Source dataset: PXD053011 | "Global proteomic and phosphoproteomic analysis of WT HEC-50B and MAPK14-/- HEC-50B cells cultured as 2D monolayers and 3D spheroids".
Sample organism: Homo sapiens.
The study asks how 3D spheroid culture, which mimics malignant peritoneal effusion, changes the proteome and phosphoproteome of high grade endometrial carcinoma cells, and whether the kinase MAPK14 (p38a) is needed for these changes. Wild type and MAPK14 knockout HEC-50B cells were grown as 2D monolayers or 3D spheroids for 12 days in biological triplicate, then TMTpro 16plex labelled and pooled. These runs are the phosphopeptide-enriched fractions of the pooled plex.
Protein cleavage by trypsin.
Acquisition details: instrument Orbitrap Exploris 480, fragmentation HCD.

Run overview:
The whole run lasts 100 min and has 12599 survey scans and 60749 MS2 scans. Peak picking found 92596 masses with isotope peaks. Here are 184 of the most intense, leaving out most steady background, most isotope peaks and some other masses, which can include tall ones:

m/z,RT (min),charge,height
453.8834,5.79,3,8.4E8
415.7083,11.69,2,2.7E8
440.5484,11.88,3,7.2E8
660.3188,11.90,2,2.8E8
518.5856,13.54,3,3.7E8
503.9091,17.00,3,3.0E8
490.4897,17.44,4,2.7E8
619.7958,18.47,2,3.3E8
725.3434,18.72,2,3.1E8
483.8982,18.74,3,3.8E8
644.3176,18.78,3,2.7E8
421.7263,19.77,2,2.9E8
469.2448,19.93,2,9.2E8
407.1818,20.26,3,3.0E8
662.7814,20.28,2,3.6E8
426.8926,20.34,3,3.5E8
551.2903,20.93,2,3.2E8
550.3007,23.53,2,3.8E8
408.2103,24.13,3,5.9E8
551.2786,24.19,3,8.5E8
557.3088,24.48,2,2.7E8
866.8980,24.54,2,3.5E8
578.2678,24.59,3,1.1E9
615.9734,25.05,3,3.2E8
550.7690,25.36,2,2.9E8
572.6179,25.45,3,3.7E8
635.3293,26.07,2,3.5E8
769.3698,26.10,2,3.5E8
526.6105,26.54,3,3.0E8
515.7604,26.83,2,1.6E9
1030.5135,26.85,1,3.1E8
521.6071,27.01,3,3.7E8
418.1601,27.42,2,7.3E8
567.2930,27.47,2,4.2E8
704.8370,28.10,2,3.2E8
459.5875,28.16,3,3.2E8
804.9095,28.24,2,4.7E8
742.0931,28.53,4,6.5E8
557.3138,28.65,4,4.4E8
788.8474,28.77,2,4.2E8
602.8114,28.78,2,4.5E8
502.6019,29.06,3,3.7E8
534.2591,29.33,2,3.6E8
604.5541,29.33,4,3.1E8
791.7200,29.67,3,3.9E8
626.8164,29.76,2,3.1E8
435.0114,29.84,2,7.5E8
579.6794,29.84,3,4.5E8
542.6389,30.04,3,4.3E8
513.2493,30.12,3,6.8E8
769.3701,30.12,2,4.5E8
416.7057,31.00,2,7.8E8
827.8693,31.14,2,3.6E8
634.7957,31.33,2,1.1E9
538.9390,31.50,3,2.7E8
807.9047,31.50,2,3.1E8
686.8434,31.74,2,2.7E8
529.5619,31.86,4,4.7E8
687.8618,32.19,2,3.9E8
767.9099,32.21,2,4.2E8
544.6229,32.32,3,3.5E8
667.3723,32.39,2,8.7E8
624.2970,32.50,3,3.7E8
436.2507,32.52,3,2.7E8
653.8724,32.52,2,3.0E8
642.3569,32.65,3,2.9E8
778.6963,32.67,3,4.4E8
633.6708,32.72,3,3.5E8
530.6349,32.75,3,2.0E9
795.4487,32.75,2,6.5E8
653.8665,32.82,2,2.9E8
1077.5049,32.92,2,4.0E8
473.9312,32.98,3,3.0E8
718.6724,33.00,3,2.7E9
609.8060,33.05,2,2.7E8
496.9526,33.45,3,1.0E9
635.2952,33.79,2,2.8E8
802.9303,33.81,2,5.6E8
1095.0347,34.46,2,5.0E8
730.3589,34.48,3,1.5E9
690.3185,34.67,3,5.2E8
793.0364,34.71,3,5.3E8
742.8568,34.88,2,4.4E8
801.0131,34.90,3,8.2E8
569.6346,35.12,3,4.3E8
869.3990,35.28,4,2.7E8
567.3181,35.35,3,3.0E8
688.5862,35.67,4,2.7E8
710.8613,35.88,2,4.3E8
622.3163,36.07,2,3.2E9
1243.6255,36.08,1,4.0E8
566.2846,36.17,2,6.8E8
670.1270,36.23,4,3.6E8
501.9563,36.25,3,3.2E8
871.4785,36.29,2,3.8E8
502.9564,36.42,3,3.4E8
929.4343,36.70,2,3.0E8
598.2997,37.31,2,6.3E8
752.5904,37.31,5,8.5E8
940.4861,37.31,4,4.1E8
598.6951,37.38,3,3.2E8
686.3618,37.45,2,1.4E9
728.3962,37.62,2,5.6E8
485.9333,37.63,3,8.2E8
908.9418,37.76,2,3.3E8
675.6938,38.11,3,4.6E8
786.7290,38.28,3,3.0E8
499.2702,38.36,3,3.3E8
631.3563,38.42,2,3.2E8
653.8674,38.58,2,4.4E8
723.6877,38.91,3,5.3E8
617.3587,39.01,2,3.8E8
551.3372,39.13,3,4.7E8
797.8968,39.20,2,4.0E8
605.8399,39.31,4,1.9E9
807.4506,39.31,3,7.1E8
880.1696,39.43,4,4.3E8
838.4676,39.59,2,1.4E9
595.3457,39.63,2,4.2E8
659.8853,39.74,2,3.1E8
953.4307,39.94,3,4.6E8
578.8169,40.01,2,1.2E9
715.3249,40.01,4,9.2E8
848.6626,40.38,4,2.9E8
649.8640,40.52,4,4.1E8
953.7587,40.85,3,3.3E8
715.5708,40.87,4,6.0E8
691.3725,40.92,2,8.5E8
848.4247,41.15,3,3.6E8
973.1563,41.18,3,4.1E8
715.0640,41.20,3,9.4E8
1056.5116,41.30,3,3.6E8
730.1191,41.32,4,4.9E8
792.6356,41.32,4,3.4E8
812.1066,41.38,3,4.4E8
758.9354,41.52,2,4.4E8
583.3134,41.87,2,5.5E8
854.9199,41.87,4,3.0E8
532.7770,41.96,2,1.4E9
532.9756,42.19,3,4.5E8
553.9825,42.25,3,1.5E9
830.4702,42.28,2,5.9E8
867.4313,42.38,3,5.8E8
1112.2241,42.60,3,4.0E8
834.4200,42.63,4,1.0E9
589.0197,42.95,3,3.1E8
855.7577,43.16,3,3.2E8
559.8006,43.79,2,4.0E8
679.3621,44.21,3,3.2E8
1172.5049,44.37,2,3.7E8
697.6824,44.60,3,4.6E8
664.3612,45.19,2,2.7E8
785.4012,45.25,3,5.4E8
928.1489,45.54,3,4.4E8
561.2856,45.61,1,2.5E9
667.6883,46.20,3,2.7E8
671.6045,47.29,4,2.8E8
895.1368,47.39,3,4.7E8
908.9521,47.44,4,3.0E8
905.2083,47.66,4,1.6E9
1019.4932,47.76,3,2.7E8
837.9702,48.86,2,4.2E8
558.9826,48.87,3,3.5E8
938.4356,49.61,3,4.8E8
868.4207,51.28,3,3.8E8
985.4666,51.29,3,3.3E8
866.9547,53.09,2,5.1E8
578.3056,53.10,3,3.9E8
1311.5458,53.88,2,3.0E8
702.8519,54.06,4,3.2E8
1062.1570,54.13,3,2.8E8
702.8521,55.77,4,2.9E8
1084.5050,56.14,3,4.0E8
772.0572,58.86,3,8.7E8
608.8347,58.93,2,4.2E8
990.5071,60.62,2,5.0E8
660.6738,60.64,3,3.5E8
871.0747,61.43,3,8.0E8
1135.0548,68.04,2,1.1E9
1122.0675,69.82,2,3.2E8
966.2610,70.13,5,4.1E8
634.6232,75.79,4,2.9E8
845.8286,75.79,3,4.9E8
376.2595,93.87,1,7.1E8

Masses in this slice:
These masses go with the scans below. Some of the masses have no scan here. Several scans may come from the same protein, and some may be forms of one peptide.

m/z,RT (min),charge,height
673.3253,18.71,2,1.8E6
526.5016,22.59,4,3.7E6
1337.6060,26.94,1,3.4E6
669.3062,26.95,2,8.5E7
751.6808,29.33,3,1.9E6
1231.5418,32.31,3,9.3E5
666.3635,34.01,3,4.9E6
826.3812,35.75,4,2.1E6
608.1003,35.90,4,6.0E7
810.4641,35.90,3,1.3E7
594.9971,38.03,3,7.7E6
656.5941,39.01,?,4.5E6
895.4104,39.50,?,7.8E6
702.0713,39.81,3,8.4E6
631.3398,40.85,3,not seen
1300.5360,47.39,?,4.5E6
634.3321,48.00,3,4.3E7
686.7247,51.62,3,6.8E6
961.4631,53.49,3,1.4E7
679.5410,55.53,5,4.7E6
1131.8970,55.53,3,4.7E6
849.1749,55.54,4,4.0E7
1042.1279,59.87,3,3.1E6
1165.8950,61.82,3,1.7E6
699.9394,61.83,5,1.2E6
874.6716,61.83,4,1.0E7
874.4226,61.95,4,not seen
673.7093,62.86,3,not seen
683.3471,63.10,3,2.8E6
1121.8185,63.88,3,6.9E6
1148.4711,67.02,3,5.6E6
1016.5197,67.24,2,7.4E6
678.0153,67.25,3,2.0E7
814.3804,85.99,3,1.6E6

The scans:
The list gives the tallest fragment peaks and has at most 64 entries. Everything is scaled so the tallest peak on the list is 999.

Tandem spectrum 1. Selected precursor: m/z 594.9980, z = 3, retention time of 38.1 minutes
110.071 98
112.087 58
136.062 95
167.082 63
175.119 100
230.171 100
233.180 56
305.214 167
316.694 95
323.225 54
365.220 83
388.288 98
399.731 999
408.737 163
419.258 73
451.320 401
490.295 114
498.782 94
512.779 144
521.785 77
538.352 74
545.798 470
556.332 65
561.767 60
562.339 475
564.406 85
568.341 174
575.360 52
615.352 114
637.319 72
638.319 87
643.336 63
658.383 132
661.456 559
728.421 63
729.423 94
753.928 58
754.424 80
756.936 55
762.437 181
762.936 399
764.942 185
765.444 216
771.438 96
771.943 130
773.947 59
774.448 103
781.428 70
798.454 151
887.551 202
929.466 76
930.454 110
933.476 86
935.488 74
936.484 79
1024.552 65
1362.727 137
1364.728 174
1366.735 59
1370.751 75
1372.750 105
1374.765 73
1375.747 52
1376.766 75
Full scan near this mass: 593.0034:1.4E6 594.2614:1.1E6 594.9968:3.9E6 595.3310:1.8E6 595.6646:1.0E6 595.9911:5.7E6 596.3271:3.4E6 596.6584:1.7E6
Proposed peptides:
  [TMTpro]-NRGPS[Phospho]PEPLK[TMTpro] (prob. 0.99)
Source protein: Centromere protein I (CENPI, Q92674)
Fragment assignments: 112.09 (imm(R-NH3)), 305.21 (whole tag), 316.69 (b3++), 365.22 (b4++), 399.73 (b5-H3PO4++), 419.26 (b1), 451.32 (y1), 512.78 (b7-H3PO4++), 561.77 (b7++), 562.34 (p-H3PO4+++), 564.41 (y2), 575.36 (b2), 615.35 (b3-NH3), 661.46 (y3), 798.45 (b5-H3PO4), 887.55 (y5), 1024.55 (b7-H3PO4), 1364.73 (y9)

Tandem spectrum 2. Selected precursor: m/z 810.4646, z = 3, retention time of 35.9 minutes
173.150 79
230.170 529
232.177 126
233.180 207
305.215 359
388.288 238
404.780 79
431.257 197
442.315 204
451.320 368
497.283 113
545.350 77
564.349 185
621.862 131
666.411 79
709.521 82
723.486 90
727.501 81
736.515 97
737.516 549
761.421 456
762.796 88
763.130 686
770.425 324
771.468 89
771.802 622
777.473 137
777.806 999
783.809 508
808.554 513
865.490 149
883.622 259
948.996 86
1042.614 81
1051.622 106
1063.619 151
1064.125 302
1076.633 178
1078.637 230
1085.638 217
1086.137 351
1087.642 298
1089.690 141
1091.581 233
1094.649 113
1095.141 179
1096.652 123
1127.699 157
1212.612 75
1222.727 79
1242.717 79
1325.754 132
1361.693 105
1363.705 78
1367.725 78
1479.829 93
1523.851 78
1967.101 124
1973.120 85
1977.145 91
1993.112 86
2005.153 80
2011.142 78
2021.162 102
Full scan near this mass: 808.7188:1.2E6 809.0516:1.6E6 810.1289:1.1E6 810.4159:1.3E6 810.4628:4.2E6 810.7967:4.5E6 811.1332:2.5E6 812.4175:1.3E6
Proposed peptides:
  [TMTpro]-K[TMTpro]APTT[Phospho]DEDK[TMTpro]K[TMTpro] (prob. 0.95)
Source protein: Eukaryotic translation initiation factor 3 subunit C-like protein (EIF3CL, B5ME19) (or a close relative)
Fragment assignments: 305.22 (whole tag), 404.78 (b2++), 442.32 (y2++), 451.32 (y1), 545.35 (b5-H3PO4++), 564.35 (y4++), 621.86 (y5++), 709.52 (a1), 737.52 (b1), 777.81 (p-H3PO4+++), 808.55 (b2), 883.62 (y2), 1089.69 (b5-H3PO4), 1127.70 (y4), 1242.72 (y5), 1325.75 (y6-H3PO4), 1523.85 (y8-H3PO4)

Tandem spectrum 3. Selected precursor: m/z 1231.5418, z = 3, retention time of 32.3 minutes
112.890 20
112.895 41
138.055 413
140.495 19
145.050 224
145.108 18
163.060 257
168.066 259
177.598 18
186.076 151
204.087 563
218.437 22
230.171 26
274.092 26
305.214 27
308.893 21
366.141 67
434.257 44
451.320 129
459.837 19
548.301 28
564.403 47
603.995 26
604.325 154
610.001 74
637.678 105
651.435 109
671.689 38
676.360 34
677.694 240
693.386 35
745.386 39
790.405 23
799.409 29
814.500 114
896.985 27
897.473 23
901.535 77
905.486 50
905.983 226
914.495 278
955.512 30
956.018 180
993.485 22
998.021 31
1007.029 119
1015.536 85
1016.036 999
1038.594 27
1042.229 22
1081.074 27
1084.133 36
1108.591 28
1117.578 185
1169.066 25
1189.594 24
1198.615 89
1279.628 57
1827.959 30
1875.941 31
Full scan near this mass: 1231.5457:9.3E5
Proposed peptides:
  [TMTpro]-ENQN[Glycan:HexNAc2Hex9]HSYSLK[TMTpro] (prob. 0.90)
Source protein: Integrin alpha-V (ITGAV, P06756)
Fragment assignments: 138.06 (HexNAc fragment), 168.07 (HexNAc-2H2O), 186.08 (HexNAc-H2O), 204.09 (HexNAc), 305.21 (whole tag), 366.14 (HexHexNAc), 434.26 (b1), 451.32 (y1), 548.30 (b2), 564.40 (y2), 610.00 (Y0+++), 651.44 (y3), 676.36 (b3), 677.69 (Y1+++), 745.39 (Y2+++), 790.41 (b4), 799.41 (Y3+++), 814.50 (y4), 901.54 (y5), 914.50 (Y0++), 1016.04 (Y1++), 1038.59 (y6), 1117.58 (Y2++), 1198.62 (Y3++), 1279.63 (Y4++)

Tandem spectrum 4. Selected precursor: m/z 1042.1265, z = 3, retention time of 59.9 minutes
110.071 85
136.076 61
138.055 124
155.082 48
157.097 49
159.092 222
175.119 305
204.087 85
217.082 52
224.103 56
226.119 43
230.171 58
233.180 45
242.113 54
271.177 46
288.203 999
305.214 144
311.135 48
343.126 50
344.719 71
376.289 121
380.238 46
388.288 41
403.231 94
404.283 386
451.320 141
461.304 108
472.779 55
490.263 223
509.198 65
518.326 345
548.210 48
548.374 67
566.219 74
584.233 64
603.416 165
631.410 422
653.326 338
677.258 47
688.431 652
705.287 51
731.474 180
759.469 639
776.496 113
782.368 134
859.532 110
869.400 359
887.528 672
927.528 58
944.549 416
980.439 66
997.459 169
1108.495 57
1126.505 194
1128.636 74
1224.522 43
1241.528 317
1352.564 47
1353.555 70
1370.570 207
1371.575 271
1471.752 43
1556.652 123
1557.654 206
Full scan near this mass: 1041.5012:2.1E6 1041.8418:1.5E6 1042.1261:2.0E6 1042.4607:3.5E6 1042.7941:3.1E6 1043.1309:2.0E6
Proposed peptides:
  [TMTpro]-VGGLGAQGPSGS[Phospho]SEWEDEQSEYSDIR (prob. 0.50)
  [TMTpro]-VGGLGAQGPSGSS[Phospho]EWEDEQSEYSDIR (prob. 0.40)
  [TMTpro]-VGGLGAQGPS[Phospho]GSSEWEDEQSEYSDIR (prob. 0.05)
Localization is not certain.
Source protein: Stanniocalcin-2 (STC2, O76061)
Fragment assignments (best match): 136.08 (imm(Y)), 155.08 (int. GP), 159.09 (imm(W)), 175.12 (y1), 217.08 (int. SE), 224.10 (int. GPS-H2O), 242.11 (int. GPS), 271.18 (y2-NH3), 288.20 (y2), 305.21 (whole tag), 376.29 (a1), 403.23 (y3), 404.28 (b1), 461.30 (b2), 490.26 (y4), 518.33 (b3), 603.42 (a4), 631.41 (b4), 653.33 (y5), 688.43 (b5), 731.47 (a6), 759.47 (b6), 782.37 (y6), 859.53 (a7), 869.40 (y7), 887.53 (b7), 927.53 (b8-NH3), 944.55 (b8), 980.44 (y8-NH3), 997.46 (y8), 1108.50 (y9-H2O), 1126.51 (y9), 1128.64 (b10), 1241.53 (y10), 1352.56 (y11-H2O), 1353.56 (y11-NH3), 1370.57 (y11), 1371.58 (y11 iso1), 1556.65 (y12), 1557.65 (y12 iso1)

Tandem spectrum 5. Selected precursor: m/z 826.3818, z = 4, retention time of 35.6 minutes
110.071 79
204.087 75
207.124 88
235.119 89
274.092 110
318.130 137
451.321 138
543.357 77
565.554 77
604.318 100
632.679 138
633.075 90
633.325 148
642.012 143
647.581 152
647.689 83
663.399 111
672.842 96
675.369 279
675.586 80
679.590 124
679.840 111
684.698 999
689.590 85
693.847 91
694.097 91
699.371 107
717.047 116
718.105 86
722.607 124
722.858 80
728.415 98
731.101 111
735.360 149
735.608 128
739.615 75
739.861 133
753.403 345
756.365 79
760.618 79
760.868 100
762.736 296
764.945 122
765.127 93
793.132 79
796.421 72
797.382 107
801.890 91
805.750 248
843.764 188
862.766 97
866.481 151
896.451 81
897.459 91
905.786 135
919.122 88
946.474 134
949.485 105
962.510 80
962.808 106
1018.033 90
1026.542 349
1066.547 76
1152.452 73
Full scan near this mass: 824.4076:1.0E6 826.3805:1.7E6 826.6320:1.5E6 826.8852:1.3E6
Proposed peptides:
  [TMTpro]-VRPPQEEQEREQLQPHENGEGNS[Phospho]ET at M+1 (prob. 0.50)
Source protein: Integrin alpha-V (ITGAV, P06756), if the peptide is right
Fragment assignments: 110.07 (imm(H)), 207.12 (int. PH-CO), 235.12 (int. PH), 318.13 (y3-H3PO4), 543.36 (b2-NH3), 604.32 (b12+++), 642.01 (b13+++), 684.70 (b14+++), 699.37 (b9++), 717.05 (b15+++), 762.74 (b16+++), 805.75 (b17+++), 843.76 (b18+++), 862.77 (b19+++), 897.46 (b12-NH3++), 905.79 (b20+++), 962.51 (b13++), 962.81 (b22+++), 1018.03 (b14-NH3++), 1026.54 (b14++), 1066.55 (b15-NH3++), 1152.45 (y11-H3PO4)

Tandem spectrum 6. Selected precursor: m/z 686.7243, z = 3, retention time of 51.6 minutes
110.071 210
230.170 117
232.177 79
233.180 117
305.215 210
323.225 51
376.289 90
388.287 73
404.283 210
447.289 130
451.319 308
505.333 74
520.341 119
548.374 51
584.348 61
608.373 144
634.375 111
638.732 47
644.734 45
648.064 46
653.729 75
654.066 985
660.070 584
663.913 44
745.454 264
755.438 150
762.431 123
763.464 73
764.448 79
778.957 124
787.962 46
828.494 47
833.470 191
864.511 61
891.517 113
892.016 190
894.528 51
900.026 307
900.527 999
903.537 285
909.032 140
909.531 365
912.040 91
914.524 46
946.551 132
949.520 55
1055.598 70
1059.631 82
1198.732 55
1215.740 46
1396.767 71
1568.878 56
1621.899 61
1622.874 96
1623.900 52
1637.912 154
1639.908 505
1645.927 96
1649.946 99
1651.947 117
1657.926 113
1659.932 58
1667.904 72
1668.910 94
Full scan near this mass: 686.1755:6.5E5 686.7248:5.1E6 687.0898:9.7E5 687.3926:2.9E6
Proposed peptides:
  [TMTpro]-VTEQALLRPQS[Phospho]K[TMTpro] (prob. 0.99)
Source protein: Pleckstrin homology domain-containing family A member 1 (PLEKHA1, Q9HB21)
Fragment assignments: 305.22 (whole tag), 376.29 (a1), 404.28 (b1), 451.32 (y1), 505.33 (b2), 520.34 (y2-H3PO4), 608.37 (b8++), 634.38 (b3), 654.07 (p-H3PO4+++), 663.91 (y9-H3PO4++), 745.45 (y4-H3PO4), 755.44 (b11-H3PO4++), 762.43 (b4), 778.96 (y11-H3PO4++), 833.47 (b5), 946.55 (b6), 1059.63 (b7), 1215.74 (b8)

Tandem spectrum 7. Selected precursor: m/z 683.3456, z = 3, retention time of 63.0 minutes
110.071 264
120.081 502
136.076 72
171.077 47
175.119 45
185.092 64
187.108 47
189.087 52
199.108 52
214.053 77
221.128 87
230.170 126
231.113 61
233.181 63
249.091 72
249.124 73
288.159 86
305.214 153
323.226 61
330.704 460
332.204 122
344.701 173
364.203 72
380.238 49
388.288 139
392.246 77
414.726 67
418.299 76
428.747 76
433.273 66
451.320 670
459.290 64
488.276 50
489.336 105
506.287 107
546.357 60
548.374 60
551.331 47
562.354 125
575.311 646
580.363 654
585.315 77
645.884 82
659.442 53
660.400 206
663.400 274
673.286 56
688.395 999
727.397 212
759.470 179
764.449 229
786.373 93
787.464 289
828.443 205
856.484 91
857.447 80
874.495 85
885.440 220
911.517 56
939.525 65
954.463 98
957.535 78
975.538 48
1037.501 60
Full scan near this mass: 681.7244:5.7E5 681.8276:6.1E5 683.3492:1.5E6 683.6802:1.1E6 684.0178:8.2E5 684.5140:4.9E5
Proposed peptides:
  [TMTpro]-SNS[Phospho]LVSTFTM[Oxidation]EK[TMTpro] (prob. 0.98)
Source protein: Pleckstrin homology domain-containing family A member 1 (PLEKHA1, Q9HB21)
Fragment assignments: 120.08 (imm(F)), 171.08 (int. ST-H2O), 187.11 (int. VS), 189.09 (int. ST), 221.13 (int. TF-CO), 231.11 (int. TF-H2O), 249.09 (int. TM[Oxidation]), 249.12 (int. TF), 305.21 (whole tag), 332.20 (y3-CH4SO++), 364.20 (y3++), 392.25 (b1), 414.73 (y4++), 451.32 (y1), 488.28 (b2-H2O), 506.29 (b2), 562.35 (y2-H2O), 575.31 (b3-H3PO4), 580.36 (y2), 663.40 (y3-CH4SO), 673.29 (b3), 688.40 (b4-H3PO4), 727.40 (y3), 764.45 (y4-CH4SO), 786.37 (b4), 787.46 (b5-H3PO4), 828.44 (y4), 857.45 (a5), 874.50 (b6-H3PO4), 885.44 (b5), 911.52 (y5-CH4SO), 954.46 (b6-H2O), 975.54 (b7-H3PO4)

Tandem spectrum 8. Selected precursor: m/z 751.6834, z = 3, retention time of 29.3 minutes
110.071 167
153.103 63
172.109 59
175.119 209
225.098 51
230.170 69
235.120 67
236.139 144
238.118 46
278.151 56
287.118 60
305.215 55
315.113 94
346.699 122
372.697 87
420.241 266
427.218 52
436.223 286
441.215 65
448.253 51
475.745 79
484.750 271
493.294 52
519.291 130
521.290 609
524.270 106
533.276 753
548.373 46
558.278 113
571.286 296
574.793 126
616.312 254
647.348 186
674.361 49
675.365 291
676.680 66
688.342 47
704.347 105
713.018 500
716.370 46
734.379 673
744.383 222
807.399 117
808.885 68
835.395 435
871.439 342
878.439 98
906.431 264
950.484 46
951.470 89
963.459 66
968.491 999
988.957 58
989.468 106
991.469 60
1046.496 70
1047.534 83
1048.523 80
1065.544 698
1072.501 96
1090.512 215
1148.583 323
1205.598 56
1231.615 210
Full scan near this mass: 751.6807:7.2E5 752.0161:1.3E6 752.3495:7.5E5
Proposed peptides:
  [TMTpro]-DTPGC[Carbamidomethyl]ATT[Phospho]PPHSQASSVR (prob. 0.98)
Source protein: TATA box-binding protein-associated factor RNA polymerase I subunit C (TAF1C, Q15572)
Fragment assignments: 110.07 (imm(H)), 172.11 (y3-H2O++), 175.12 (y1), 225.10 (int. HS), 235.12 (int. PH), 305.22 (whole tag), 315.11 (int. PGC[Carbamidomethyl]), 420.24 (b1), 427.22 (y8-H2O++), 436.22 (y8++), 448.25 (y4), 475.75 (y9-H2O++), 484.75 (y9++), 493.29 (a2), 519.29 (y5), 521.29 (b2), 524.27 (y10-H2O++), 533.28 (y10++), 574.79 (y11-H3PO4++), 647.35 (y6), 675.37 (b4), 716.37 (y7-H2O), 734.38 (y7), 807.40 (a5), 835.40 (b5), 871.44 (y8), 878.44 (a6), 906.43 (b6), 950.48 (y9-H2O), 951.47 (y9-NH3), 968.49 (y9), 989.47 (b7-H2O), 1047.53 (y10-H2O), 1048.52 (y10-NH3), 1065.54 (y10), 1090.51 (b8-H3PO4), 1148.58 (y11-H3PO4)

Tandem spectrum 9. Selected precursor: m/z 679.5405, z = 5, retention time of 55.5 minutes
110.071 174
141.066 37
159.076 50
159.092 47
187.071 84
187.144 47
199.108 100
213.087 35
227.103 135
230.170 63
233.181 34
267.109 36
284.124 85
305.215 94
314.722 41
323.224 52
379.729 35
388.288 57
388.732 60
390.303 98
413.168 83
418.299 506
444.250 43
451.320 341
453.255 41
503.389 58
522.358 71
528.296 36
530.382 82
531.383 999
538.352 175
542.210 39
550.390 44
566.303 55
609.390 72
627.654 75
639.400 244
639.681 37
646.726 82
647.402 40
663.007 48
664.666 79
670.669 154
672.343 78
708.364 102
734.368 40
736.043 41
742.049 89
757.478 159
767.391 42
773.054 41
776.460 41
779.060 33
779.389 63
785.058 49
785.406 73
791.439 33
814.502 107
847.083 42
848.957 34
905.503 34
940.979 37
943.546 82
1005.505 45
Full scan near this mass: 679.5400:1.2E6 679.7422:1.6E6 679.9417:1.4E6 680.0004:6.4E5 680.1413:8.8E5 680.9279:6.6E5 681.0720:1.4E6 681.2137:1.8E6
Proposed peptides:
  [TMTpro]-LLPEGEETLES[Phospho]DDEK[TMTpro]DEHTSK[TMTpro] (prob. 0.95)
Source protein: UPF0690 protein C1orf52 (C1orf52, Q8N6N3)
Fragment assignments: 110.07 (imm(H)), 159.08 (int. EG-CO), 187.07 (int. EG), 199.11 (int. PE-CO), 227.10 (int. PE), 267.11 (int. EH), 284.12 (int. PEG), 305.22 (whole tag), 379.73 (y4-H2O++), 388.73 (y4++), 390.30 (a1), 413.17 (int. PEGE), 418.30 (b1), 444.25 (y5-H2O++), 451.32 (y1), 453.26 (y5++), 503.39 (a2), 531.38 (b2), 538.35 (y2), 542.21 (int. PEGEE), 566.30 (y9+++), 639.40 (y3), 757.48 (b4), 776.46 (y4), 791.44 (y8++), 814.50 (b5), 848.96 (y9++), 905.50 (y5), 940.98 (y11-H3PO4++), 943.55 (b6), 1005.51 (y12-H3PO4++)

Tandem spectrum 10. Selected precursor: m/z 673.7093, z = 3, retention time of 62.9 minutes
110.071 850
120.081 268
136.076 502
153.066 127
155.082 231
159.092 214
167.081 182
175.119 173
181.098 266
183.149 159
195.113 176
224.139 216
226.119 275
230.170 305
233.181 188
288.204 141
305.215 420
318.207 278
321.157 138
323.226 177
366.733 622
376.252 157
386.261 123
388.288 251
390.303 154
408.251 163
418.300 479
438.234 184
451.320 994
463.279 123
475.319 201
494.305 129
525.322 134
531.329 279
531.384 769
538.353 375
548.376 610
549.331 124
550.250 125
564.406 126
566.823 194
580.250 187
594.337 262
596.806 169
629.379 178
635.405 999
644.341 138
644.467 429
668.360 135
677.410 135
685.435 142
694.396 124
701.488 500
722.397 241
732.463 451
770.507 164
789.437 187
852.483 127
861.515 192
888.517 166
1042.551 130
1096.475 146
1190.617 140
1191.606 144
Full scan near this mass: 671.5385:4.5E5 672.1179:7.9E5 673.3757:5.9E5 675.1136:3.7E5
Proposed peptides: no peptide assigned

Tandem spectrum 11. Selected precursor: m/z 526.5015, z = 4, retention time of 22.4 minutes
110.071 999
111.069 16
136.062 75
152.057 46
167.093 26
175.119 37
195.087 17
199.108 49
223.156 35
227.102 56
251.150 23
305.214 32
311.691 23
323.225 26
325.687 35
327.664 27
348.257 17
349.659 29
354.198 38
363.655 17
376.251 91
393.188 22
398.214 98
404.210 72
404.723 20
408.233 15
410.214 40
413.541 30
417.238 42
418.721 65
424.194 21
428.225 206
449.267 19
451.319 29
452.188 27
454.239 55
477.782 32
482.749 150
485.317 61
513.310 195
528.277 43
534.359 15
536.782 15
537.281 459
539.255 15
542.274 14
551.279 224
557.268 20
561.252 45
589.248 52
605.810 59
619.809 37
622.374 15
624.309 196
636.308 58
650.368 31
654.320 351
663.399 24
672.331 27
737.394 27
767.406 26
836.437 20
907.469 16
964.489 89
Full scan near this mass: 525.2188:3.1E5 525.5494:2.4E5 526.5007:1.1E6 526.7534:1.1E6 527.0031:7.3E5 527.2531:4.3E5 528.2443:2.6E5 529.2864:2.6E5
Proposed peptides:
  [TMTpro]-AHHGEAGHHLPEPS[Phospho]SR (prob. 0.60)
  [TMTpro]-AHHGEAGHHLPEPSS[Phospho]R (prob. 0.40)
Localization is not certain.
Source protein: Stanniocalcin-2 (STC2, O76061)
Fragment assignments (best match): 110.07 (imm(H)), 167.09 (int. HG-CO), 175.12 (y1), 195.09 (int. HG), 199.11 (int. PE-CO), 223.16 (int. HL-CO), 227.10 (int. PE), 251.15 (int. HL), 305.21 (whole tag), 325.69 (b3++), 327.66 (y6-H3PO4++), 348.26 (a1), 354.20 (b4++), 376.25 (b1), 413.54 (b9+++), 418.72 (b5++), 428.23 (y4-H3PO4), 454.24 (b6++), 482.75 (b7++), 485.32 (a2), 513.31 (b2), 542.27 (b8-H2O++), 551.28 (b8++), 557.27 (y5-H3PO4), 561.25 (y9-H2O++), 619.81 (b9++), 622.37 (a3), 650.37 (b3), 654.32 (y6-H3PO4), 767.41 (y7-H3PO4), 836.44 (b5), 907.47 (b6), 964.49 (b7)

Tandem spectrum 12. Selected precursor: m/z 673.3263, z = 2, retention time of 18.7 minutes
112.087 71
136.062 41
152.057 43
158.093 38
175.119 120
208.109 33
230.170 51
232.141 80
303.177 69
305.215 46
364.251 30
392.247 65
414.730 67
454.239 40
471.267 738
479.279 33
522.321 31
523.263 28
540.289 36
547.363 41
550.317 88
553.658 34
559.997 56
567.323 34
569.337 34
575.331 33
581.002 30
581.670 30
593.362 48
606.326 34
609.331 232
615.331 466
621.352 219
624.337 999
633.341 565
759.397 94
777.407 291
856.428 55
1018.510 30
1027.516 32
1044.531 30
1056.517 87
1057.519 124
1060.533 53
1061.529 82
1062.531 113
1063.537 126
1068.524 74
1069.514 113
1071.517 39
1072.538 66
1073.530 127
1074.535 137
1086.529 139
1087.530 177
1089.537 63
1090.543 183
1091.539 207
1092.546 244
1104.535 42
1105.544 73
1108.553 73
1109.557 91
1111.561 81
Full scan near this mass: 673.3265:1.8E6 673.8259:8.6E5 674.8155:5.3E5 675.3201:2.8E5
Proposed peptides:
  [TMTpro]-SSAASS[Phospho]PAAGR (prob. 0.95)
Source protein: Transcription factor SOX-4 (SOX4, Q06945)
Fragment assignments: 112.09 (imm(R-NH3)), 158.09 (y1-NH3), 175.12 (y1), 232.14 (y2), 303.18 (y3), 305.22 (whole tag), 364.25 (a1), 392.25 (b1), 454.24 (y5-NH3), 471.27 (y5), 479.28 (b2), 522.32 (a3), 540.29 (y6-H3PO4), 550.32 (b3), 593.36 (a4), 621.35 (b4), 624.34 (p-H3PO4++), 777.41 (b6-H3PO4), 856.43 (y10-H3PO4)

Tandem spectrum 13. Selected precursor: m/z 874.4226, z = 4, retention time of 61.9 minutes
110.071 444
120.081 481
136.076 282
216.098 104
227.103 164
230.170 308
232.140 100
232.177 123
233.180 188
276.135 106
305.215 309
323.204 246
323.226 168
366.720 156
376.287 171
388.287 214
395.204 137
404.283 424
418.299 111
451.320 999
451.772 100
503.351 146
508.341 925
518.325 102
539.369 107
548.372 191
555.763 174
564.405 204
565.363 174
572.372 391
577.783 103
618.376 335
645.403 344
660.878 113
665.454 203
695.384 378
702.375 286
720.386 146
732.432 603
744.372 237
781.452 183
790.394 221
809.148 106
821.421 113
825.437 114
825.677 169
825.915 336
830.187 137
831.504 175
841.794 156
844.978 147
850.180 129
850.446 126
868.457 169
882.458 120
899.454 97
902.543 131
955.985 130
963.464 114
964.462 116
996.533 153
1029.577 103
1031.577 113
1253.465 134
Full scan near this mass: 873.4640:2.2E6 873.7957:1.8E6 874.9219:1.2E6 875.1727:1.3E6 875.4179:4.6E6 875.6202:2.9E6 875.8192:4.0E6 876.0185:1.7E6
Proposed peptides:
  [TMTpro]-VNS[Phospho]NGK[TMTpro]ES[Phospho]PGSSEFFQEAVSHGK[TMTpro] (prob. 0.75)
  [TMTpro]-VNSNGK[TMTpro]ES[Phospho]PGSS[Phospho]EFFQEAVSHGK[TMTpro] (prob. 0.10)
  [TMTpro]-VNSNGK[TMTpro]ES[Phospho]PGS[Phospho]SEFFQEAVSHGK[TMTpro] (prob. 0.10)
Localization is not certain.
Source protein: Mesoderm induction early response protein 1 (MIER1, Q8N108)
Fragment assignments (best match): 110.07 (imm(H)), 120.08 (imm(F)), 276.14 (int. FQ), 305.22 (whole tag), 323.20 (y3++), 366.72 (y4++), 376.29 (a1), 395.20 (int. AVSH), 404.28 (b1), 451.32 (y1), 451.77 (y6++), 508.34 (y2), 518.33 (b2), 645.40 (y3), 732.43 (y4), 831.50 (y5), 899.45 (y19+++), 902.54 (y6), 955.99 (y15++), 1031.58 (y7)

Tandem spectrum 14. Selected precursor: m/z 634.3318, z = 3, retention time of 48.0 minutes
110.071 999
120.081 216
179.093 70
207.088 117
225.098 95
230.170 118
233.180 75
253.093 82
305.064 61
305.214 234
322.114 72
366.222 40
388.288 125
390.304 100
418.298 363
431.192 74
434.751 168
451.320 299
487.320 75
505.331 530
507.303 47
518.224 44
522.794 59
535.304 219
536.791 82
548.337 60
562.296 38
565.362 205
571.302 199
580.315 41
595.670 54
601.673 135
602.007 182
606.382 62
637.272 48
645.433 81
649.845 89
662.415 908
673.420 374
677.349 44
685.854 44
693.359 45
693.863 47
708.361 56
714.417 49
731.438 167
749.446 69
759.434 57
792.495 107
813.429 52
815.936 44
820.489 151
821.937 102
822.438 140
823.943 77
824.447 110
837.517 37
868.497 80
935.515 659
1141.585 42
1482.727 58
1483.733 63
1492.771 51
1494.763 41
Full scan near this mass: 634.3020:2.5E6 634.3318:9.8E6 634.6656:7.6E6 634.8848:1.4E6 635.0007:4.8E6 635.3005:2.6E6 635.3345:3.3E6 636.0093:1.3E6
Proposed peptides:
  [TMTpro]-LSPAFDHS[Phospho]PNK[TMTpro] (prob. 0.99)
Source protein: Tyrosine-protein phosphatase non-receptor type 2 (PTPN2, P17706)
Fragment assignments: 110.07 (imm(H)), 120.08 (imm(F)), 225.10 (int. DH-CO), 253.09 (int. DH), 305.06 (int. HS[Phospho]), 305.21 (whole tag), 366.22 (y4-H3PO4++), 390.30 (a1), 418.30 (b1), 431.19 (int. PAFD), 434.75 (y5-H3PO4++), 451.32 (y1), 487.32 (b2-H2O), 505.33 (b2), 536.79 (b7++), 548.34 (y2-NH3), 565.36 (y2), 571.30 (b8-H3PO4++), 601.67 (p-H3PO4+++), 602.01 (p-H3PO4+++ iso1), 649.85 (y9-H3PO4++), 662.42 (y3), 673.42 (b4), 693.36 (y10-H3PO4++), 693.86 (y10-H3PO4++ iso1), 731.44 (y4-H3PO4), 792.50 (a5), 820.49 (b5), 868.50 (y5-H3PO4), 935.52 (b6), 1141.59 (b8-H3PO4)

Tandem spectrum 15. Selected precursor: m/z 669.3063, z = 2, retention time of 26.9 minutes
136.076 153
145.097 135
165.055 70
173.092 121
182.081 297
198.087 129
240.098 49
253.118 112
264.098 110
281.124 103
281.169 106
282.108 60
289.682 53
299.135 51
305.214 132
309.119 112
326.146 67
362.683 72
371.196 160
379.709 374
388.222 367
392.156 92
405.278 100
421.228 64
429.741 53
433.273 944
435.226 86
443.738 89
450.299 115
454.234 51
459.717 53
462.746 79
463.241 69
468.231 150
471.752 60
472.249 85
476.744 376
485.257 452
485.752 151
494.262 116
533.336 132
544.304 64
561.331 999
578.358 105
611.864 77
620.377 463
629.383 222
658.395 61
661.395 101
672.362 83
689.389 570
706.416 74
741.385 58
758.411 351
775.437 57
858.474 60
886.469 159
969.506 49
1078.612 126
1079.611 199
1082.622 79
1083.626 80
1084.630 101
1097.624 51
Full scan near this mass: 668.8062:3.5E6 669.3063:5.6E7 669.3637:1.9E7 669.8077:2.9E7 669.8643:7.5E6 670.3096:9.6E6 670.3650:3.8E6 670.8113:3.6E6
Proposed peptides:
  [TMTpro]-QQQS[Phospho]QTAY (prob. 0.99)
Source protein: Eukaryotic translation initiation factor 3 subunit C-like protein (EIF3CL, B5ME19) (or a close relative)
Fragment assignments: 136.08 (imm(Y)), 182.08 (y1), 253.12 (y2), 305.21 (whole tag), 405.28 (a1), 433.27 (b1), 533.34 (a2), 544.30 (b2-NH3), 561.33 (b2), 661.40 (a3), 672.36 (b3-NH3), 689.39 (b3), 758.41 (b4-H3PO4), 886.47 (b5-H3PO4)

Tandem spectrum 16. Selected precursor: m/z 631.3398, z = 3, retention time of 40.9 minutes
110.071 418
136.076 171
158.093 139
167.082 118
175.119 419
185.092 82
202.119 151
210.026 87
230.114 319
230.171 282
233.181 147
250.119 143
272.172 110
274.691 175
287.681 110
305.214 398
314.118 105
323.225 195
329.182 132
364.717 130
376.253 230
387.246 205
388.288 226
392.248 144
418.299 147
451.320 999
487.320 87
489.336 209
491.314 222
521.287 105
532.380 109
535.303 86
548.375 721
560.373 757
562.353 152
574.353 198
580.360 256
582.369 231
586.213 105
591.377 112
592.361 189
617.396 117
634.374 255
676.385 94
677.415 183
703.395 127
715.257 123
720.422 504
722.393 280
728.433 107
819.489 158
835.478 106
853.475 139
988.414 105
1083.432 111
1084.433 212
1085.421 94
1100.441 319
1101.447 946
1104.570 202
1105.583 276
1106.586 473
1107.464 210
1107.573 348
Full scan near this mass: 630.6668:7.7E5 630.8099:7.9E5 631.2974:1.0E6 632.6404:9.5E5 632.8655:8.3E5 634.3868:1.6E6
Proposed peptides:
  [TMTpro]-IAAGAGDGTLET[Phospho]K[TMTpro] (prob. 0.35)
  [TMTpro]-IAAGAGDGT[Phospho]LETK[TMTpro] (prob. 0.15)
Localization is not certain.
Source protein: Protein SFI1 homolog (SFI1, A8K8P3), if the peptide is right
Fragment assignments (best match): 305.21 (whole tag), 418.30 (b1), 451.32 (y1), 489.34 (b2), 532.38 (a3), 560.37 (b3), 617.40 (b4)

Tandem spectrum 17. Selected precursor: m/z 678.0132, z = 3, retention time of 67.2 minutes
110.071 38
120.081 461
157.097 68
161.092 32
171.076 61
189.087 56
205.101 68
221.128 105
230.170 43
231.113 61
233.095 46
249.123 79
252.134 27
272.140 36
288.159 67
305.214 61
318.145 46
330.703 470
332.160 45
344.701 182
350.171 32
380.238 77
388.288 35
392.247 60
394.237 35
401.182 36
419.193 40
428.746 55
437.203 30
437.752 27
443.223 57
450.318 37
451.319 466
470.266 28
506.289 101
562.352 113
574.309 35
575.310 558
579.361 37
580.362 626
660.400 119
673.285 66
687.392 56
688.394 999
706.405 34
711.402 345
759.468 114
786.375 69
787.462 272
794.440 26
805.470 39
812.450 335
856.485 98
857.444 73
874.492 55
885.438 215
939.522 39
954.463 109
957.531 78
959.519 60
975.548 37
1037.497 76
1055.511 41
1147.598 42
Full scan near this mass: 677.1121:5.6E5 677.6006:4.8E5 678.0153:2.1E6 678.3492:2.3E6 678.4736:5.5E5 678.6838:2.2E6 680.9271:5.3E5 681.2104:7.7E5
Against scan 7, the neutral mass is about 16.00 Da lighter. Recurring here: scan 7's b1, b2, b3, b4, b5, y1 and y2. Shifted by that mass: scan 7's y3 to 711.40, y4 to 812.45.
Proposed peptides:
  [TMTpro]-SNS[Phospho]LVSTFTMEK[TMTpro] (prob. 0.99)
Source protein: Pleckstrin homology domain-containing family A member 1 (PLEKHA1, Q9HB21)
Fragment assignments: 120.08 (imm(F)), 161.09 (int. ST-CO), 171.08 (int. ST-H2O), 189.09 (int. ST), 205.10 (int. TM-CO), 221.13 (int. TF-CO), 231.11 (int. TF-H2O), 233.10 (int. TM), 249.12 (int. TF), 305.21 (whole tag), 332.16 (int. TFT-H2O), 350.17 (int. TFT), 392.25 (b1), 437.20 (int. STFT), 451.32 (y1), 506.29 (b2), 562.35 (y2-H2O), 574.31 (y7++), 575.31 (b3-H3PO4), 580.36 (y2), 673.29 (b3), 688.39 (b4-H3PO4), 711.40 (y3), 786.38 (b4), 787.46 (b5-H3PO4), 794.44 (y4-H2O), 812.45 (y4), 857.44 (a5), 874.49 (b6-H3PO4), 885.44 (b5), 954.46 (b6-H2O), 959.52 (y5), 975.55 (b7-H3PO4), 1055.51 (b7-H2O), 1147.60 (y7)

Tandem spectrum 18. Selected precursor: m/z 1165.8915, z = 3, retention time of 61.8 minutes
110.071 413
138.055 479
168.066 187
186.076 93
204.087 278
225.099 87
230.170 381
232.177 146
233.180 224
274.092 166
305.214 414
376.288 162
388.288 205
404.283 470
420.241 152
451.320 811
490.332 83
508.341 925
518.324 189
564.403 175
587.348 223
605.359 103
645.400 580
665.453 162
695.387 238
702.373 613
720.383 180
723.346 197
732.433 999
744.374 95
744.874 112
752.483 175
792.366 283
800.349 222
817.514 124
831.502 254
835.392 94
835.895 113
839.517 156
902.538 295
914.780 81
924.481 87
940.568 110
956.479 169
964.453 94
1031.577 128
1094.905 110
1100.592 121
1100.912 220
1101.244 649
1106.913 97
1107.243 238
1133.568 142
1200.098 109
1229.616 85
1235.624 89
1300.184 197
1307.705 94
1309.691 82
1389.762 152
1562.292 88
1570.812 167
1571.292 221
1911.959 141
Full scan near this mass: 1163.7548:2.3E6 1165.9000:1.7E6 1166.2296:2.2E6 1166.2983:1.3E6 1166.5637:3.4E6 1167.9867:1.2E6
Proposed peptides:
  [TMTpro]-VNSN[Deamidated]GK[TMTpro]ES[Phospho]PGS[Phospho]SEFFQEAVSHGK[TMTpro] (prob. 0.90)
Source protein: Mesoderm induction early response protein 1 (MIER1, Q8N108)
Fragment assignments: 110.07 (imm(H)), 225.10 (int. SH), 305.21 (whole tag), 376.29 (a1), 404.28 (b1), 451.32 (y1), 490.33 (a2), 508.34 (y2), 518.32 (b2), 587.35 (b3-H2O), 605.36 (b3), 645.40 (y3), 702.37 (b4-H2O), 720.38 (b4), 732.43 (y4), 744.37 (b8-H2O++), 744.87 (b8-H2O++ iso1), 831.50 (y5), 902.54 (y6), 1031.58 (y7)

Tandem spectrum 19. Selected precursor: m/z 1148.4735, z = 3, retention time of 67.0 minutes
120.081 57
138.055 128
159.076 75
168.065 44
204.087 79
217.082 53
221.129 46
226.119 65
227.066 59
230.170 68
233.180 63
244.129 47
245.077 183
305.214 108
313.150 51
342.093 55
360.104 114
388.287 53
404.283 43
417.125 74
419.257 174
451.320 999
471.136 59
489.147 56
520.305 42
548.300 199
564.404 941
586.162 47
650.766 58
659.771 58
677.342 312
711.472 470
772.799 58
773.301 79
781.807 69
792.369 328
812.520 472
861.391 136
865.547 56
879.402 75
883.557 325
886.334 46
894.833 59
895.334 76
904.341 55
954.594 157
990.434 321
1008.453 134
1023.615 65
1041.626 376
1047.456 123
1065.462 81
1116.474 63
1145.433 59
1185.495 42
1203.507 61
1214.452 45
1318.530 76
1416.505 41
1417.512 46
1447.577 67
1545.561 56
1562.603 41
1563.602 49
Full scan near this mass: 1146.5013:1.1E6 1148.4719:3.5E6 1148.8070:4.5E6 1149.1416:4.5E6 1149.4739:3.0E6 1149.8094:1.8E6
Proposed peptides:
  [TMTpro]-NEEDSEGS[Phospho]S[Phospho]DEDEDEDGVSAATFLK[TMTpro] (prob. 0.50)
  [TMTpro]-NEEDS[Phospho]EGS[Phospho]SDEDEDEDGVSAATFLK[TMTpro] (prob. 0.30)
  [TMTpro]-NEEDS[Phospho]EGSS[Phospho]DEDEDEDGVSAATFLK[TMTpro] (prob. 0.15)
Localization is not certain.
Source protein: Eukaryotic translation initiation factor 3 subunit C-like protein (EIF3CL, B5ME19) (or a close relative)
Fragment assignments (best match): 120.08 (imm(F)), 159.08 (int. SA), 217.08 (int. SE), 226.12 (int. GVS-H2O), 227.07 (int. ED-H2O), 244.13 (int. GVS), 245.08 (int. ED), 305.21 (whole tag), 342.09 (int. DED-H2O), 360.10 (int. DED), 417.13 (int. DEDG), 419.26 (b1), 451.32 (y1), 489.15 (int. DEDE), 520.31 (a2), 548.30 (b2), 564.40 (y2), 677.34 (b3), 711.47 (y3), 792.37 (b4), 812.52 (y4), 861.39 (b5-H2O), 865.55 (y5-H2O), 879.40 (b5), 883.56 (y5), 954.59 (y6), 990.43 (b6-H2O), 1008.45 (b6), 1023.62 (y7-H2O), 1041.63 (y7), 1047.46 (b7-H2O), 1065.46 (b7), 1214.45 (b8-H2O), 1416.51 (b10-H3PO4), 1417.51 (b10-H3PO4 iso1), 1545.56 (b11-H3PO4)

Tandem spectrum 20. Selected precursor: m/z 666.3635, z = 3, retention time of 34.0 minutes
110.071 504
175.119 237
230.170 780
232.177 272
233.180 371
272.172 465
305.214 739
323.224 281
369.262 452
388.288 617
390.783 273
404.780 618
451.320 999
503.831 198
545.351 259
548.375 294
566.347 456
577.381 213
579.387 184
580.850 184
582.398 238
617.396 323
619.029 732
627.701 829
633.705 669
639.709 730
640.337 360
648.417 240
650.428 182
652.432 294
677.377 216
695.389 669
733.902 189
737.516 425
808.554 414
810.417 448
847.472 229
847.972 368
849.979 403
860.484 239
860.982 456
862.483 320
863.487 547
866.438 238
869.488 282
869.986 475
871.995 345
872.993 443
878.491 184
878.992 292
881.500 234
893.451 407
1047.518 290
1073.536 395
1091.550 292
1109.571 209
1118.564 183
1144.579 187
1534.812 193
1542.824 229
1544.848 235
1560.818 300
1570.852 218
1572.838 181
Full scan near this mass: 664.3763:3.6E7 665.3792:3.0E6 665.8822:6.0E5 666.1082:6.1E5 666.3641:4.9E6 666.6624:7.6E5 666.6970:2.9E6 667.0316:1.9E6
Against scan 2, this peptide measures about 432.30 Da lighter. Recurring here: that scan's b1, b2, b2++ and y1. Moved by the same mass: scan 2's y4 to 695.39 (y3 here), y5 to 810.42 (y4 here).
Proposed peptides:
  [TMTpro]-K[TMTpro]APTT[Phospho]DEDK[TMTpro] (prob. 0.95)
Source protein: Eukaryotic translation initiation factor 3 subunit C-like protein (EIF3CL, B5ME19) (or a close relative)
Fragment assignments: 305.21 (whole tag), 369.26 (b1++), 404.78 (b2++), 451.32 (y1), 503.83 (b4++), 545.35 (b5-H3PO4++), 566.35 (y2), 633.71 (p-H3PO4+++), 677.38 (y3-H2O), 695.39 (y3), 737.52 (b1), 808.55 (b2), 810.42 (y4), 893.45 (y5-H3PO4), 1091.55 (y7-H3PO4)

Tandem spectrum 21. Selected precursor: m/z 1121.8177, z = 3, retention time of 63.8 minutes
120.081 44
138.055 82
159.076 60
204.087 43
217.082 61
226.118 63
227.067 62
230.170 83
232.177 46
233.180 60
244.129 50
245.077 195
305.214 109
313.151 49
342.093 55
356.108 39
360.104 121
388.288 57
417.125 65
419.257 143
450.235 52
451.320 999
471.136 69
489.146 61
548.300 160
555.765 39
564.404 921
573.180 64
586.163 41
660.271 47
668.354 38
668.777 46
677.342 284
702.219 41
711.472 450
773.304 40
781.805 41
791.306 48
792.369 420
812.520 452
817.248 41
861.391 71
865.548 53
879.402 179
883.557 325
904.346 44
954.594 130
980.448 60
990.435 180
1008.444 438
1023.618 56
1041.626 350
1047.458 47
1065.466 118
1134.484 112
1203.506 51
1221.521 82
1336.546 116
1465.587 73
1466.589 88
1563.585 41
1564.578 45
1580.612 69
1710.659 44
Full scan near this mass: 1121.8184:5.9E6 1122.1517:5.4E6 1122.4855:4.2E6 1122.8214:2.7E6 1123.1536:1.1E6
Proposed peptides:
  [TMTpro]-NEEDSEGS[Phospho]SDEDEDEDGVSAATFLK[TMTpro] (prob. 0.60)
  [TMTpro]-NEEDSEGSS[Phospho]DEDEDEDGVSAATFLK[TMTpro] (prob. 0.35)
Localization is not certain.
Source protein: Eukaryotic translation initiation factor 3 subunit C-like protein (EIF3CL, B5ME19) (or a close relative)
Fragment assignments (best match): 120.08 (imm(F)), 159.08 (int. SA), 217.08 (int. SE), 226.12 (int. GVS-H2O), 227.07 (int. ED-H2O), 244.13 (int. GVS), 245.08 (int. ED), 305.21 (whole tag), 342.09 (int. DED-H2O), 360.10 (int. DED), 417.13 (int. DEDG), 419.26 (b1), 451.32 (y1), 489.15 (int. DEDE), 548.30 (b2), 564.40 (y2), 677.34 (b3), 711.47 (y3), 792.37 (b4), 812.52 (y4), 861.39 (b5-H2O), 865.55 (y5-H2O), 879.40 (b5), 883.56 (y5), 954.59 (y6), 980.45 (a6), 990.44 (b6-H2O), 1008.44 (b6), 1023.62 (y7-H2O), 1041.63 (y7), 1047.46 (b7-H2O), 1065.47 (b7), 1134.48 (b8-H3PO4), 1221.52 (b9-H3PO4), 1336.55 (b10-H3PO4), 1465.59 (b11-H3PO4), 1466.59 (b11-H3PO4 iso1), 1580.61 (b12-H3PO4)

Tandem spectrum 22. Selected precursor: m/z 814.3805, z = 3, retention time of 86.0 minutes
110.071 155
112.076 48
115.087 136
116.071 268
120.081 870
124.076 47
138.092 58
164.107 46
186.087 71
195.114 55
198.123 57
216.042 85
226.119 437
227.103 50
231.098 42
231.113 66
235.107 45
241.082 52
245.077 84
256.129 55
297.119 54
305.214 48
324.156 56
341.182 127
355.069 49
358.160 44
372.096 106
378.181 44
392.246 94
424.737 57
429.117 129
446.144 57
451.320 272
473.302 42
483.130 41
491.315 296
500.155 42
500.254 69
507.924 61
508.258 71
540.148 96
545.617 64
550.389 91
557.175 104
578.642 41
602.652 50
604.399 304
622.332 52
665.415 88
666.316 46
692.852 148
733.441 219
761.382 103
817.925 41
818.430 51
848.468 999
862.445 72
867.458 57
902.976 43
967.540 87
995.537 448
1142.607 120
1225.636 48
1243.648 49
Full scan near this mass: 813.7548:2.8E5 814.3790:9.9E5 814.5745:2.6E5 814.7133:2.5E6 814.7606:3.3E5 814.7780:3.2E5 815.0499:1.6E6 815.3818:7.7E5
Proposed peptides:
  [TMTpro]-SVLEDFFTAT[Phospho]EGQYQPQP (prob. 0.80)
  [TMTpro]-SVLEDFFTATEGQY[Phospho]QPQP (prob. 0.15)
Localization is not certain.
Source protein: Tyrosine-protein kinase Lck (LCK, P06239)
Fragment assignments (best match): 116.07 (y1), 120.08 (imm(F)), 186.09 (int. GQ), 226.12 (y2-H2O), 227.10 (y2-NH3), 245.08 (int. ED), 305.21 (whole tag), 324.16 (y3-NH3), 341.18 (y3), 358.16 (int. LED), 392.25 (b1), 473.30 (b2-H2O), 491.32 (b2), 604.40 (b3), 733.44 (b4), 848.47 (b5), 967.54 (a6), 995.54 (b6), 1142.61 (b7), 1225.64 (b8-H2O), 1243.65 (b8)

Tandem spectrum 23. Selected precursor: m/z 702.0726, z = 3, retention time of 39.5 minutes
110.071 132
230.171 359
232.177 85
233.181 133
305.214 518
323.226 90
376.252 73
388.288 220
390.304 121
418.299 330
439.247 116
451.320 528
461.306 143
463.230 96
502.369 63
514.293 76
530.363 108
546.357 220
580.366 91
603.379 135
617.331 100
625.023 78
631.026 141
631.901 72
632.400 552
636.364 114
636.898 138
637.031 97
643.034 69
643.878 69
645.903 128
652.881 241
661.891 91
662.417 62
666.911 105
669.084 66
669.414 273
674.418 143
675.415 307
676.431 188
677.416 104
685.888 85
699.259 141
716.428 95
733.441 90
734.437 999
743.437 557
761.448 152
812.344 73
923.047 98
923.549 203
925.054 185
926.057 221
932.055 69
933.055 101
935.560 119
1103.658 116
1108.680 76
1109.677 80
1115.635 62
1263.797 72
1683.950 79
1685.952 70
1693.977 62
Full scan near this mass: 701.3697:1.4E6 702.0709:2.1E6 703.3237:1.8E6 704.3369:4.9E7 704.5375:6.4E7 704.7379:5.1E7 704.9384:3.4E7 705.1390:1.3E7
Proposed peptides:
  [TMTpro]-LQQS[Phospho]PK[TMTpro]PGEK[TMTpro] (prob. 0.99)
Source protein: Isoform 2 of TRAF3-interacting protein 1 (TRAF3IP1, Q8TDR0-2) (or a close relative)
Fragment assignments: 305.21 (whole tag), 390.30 (a1), 418.30 (b1), 451.32 (y1), 502.37 (int. PK[TMTpro]-CO), 530.36 (int. PK[TMTpro]), 546.36 (b2), 580.37 (y2), 632.40 (y6++), 636.90 (b6-H3PO4++), 666.91 (y7-H3PO4++), 669.41 (p-H3PO4+++), 674.42 (b3), 685.89 (b6++), 716.43 (y4-H2O), 734.44 (y4), 743.44 (b4-H3PO4), 1263.80 (y6)

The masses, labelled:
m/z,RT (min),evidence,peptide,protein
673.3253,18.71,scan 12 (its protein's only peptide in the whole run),[TMTpro]-SSAASS[Phospho]PAAGR,SOX4 (rests on one peptide)
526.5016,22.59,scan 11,[TMTpro]-AHHGEAGHHLPEPS[Phospho]SR (site uncertain),STC2
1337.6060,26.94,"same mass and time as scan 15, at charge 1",[TMTpro]-QQQS[Phospho]QTAY,EIF3CL (or a close relative)
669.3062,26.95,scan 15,[TMTpro]-QQQS[Phospho]QTAY,EIF3CL (or a close relative)
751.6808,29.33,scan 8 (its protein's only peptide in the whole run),[TMTpro]-DTPGC[Carbamidomethyl]ATT[Phospho]PPHSQASSVR,TAF1C (rests on one peptide)
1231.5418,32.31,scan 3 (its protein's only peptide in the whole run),[TMTpro]-ENQN[Glycan:HexNAc2Hex9]HSYSLK[TMTpro],ITGAV (rests on one peptide)
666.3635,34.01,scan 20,[TMTpro]-K[TMTpro]APTT[Phospho]DEDK[TMTpro],EIF3CL (or a close relative)
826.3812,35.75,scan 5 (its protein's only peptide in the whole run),[TMTpro]-VRPPQEEQEREQLQPHENGEGNS[Phospho]ET at M+1 (only a guess),"ITGAV, if the peptide is right (rests on one peptide)"
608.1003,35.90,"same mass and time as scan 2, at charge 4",[TMTpro]-K[TMTpro]APTT[Phospho]DEDK[TMTpro]K[TMTpro],EIF3CL (or a close relative)
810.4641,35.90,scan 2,[TMTpro]-K[TMTpro]APTT[Phospho]DEDK[TMTpro]K[TMTpro],EIF3CL (or a close relative)
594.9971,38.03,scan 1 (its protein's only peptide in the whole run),[TMTpro]-NRGPS[Phospho]PEPLK[TMTpro],CENPI (rests on one peptide)
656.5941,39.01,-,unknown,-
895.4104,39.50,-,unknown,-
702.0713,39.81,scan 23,[TMTpro]-LQQS[Phospho]PK[TMTpro]PGEK[TMTpro],TRAF3IP1 (or a close relative)
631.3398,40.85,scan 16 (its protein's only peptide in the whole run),[TMTpro]-IAAGAGDGTLET[Phospho]K[TMTpro] (only a guess),"SFI1, if the peptide is right (rests on one peptide)"
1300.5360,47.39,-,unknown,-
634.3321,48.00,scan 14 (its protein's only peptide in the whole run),[TMTpro]-LSPAFDHS[Phospho]PNK[TMTpro],PTPN2 (rests on one peptide)
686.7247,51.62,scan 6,[TMTpro]-VTEQALLRPQS[Phospho]K[TMTpro],PLEKHA1
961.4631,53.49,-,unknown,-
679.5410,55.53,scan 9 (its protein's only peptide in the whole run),[TMTpro]-LLPEGEETLES[Phospho]DDEK[TMTpro]DEHTSK[TMTpro],C1orf52 (rests on one peptide)
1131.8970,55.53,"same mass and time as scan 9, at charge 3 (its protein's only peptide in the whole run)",[TMTpro]-LLPEGEETLES[Phospho]DDEK[TMTpro]DEHTSK[TMTpro],C1orf52 (rests on one peptide)
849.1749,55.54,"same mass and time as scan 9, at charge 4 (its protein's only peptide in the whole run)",[TMTpro]-LLPEGEETLES[Phospho]DDEK[TMTpro]DEHTSK[TMTpro],C1orf52 (rests on one peptide)
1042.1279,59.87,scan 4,[TMTpro]-VGGLGAQGPSGS[Phospho]SEWEDEQSEYSDIR (site uncertain),STC2
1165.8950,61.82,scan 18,[TMTpro]-VNSN[Deamidated]GK[TMTpro]ES[Phospho]PGS[Phospho]SEFFQEAVSHGK[TMTpro],MIER1
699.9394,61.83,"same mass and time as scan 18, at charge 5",[TMTpro]-VNSN[Deamidated]GK[TMTpro]ES[Phospho]PGS[Phospho]SEFFQEAVSHGK[TMTpro],MIER1
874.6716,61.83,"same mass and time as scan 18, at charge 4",[TMTpro]-VNSN[Deamidated]GK[TMTpro]ES[Phospho]PGS[Phospho]SEFFQEAVSHGK[TMTpro],MIER1
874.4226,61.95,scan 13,[TMTpro]-VNS[Phospho]NGK[TMTpro]ES[Phospho]PGSSEFFQEAVSHGK[TMTpro] (site uncertain),MIER1
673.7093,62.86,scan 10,unknown,-
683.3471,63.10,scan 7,[TMTpro]-SNS[Phospho]LVSTFTM[Oxidation]EK[TMTpro],PLEKHA1
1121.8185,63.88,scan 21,[TMTpro]-NEEDSEGS[Phospho]SDEDEDEDGVSAATFLK[TMTpro] (site uncertain),EIF3CL (or a close relative)
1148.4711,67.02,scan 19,[TMTpro]-NEEDSEGS[Phospho]S[Phospho]DEDEDEDGVSAATFLK[TMTpro] (site uncertain),EIF3CL (or a close relative)
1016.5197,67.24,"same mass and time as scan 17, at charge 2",[TMTpro]-SNS[Phospho]LVSTFTMEK[TMTpro],PLEKHA1
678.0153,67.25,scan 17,[TMTpro]-SNS[Phospho]LVSTFTMEK[TMTpro],PLEKHA1
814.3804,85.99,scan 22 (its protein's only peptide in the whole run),[TMTpro]-SVLEDFFTAT[Phospho]EGQYQPQP (site uncertain),LCK (rests on one peptide)

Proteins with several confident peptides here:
- Scans 2, 15, 19, 20 and 21: 4 peptides of Eukaryotic translation initiation factor 3 subunit C-like protein (EIF3CL, B5ME19). These scans cover residues 174-198, 259-268 and 907-914 of its 914 residues. Each could also come from a close relative.
- Scans 4 and 11: 2 peptides of Stanniocalcin-2 (STC2, O76061). These scans cover residues 237-252 and 276-301 of its 302 residues.
- Scans 6, 7 and 17: 2 peptides of Pleckstrin homology domain-containing family A member 1 (PLEKHA1, Q9HB21). These scans cover residues 330-341 and 370-381 of its 404 residues.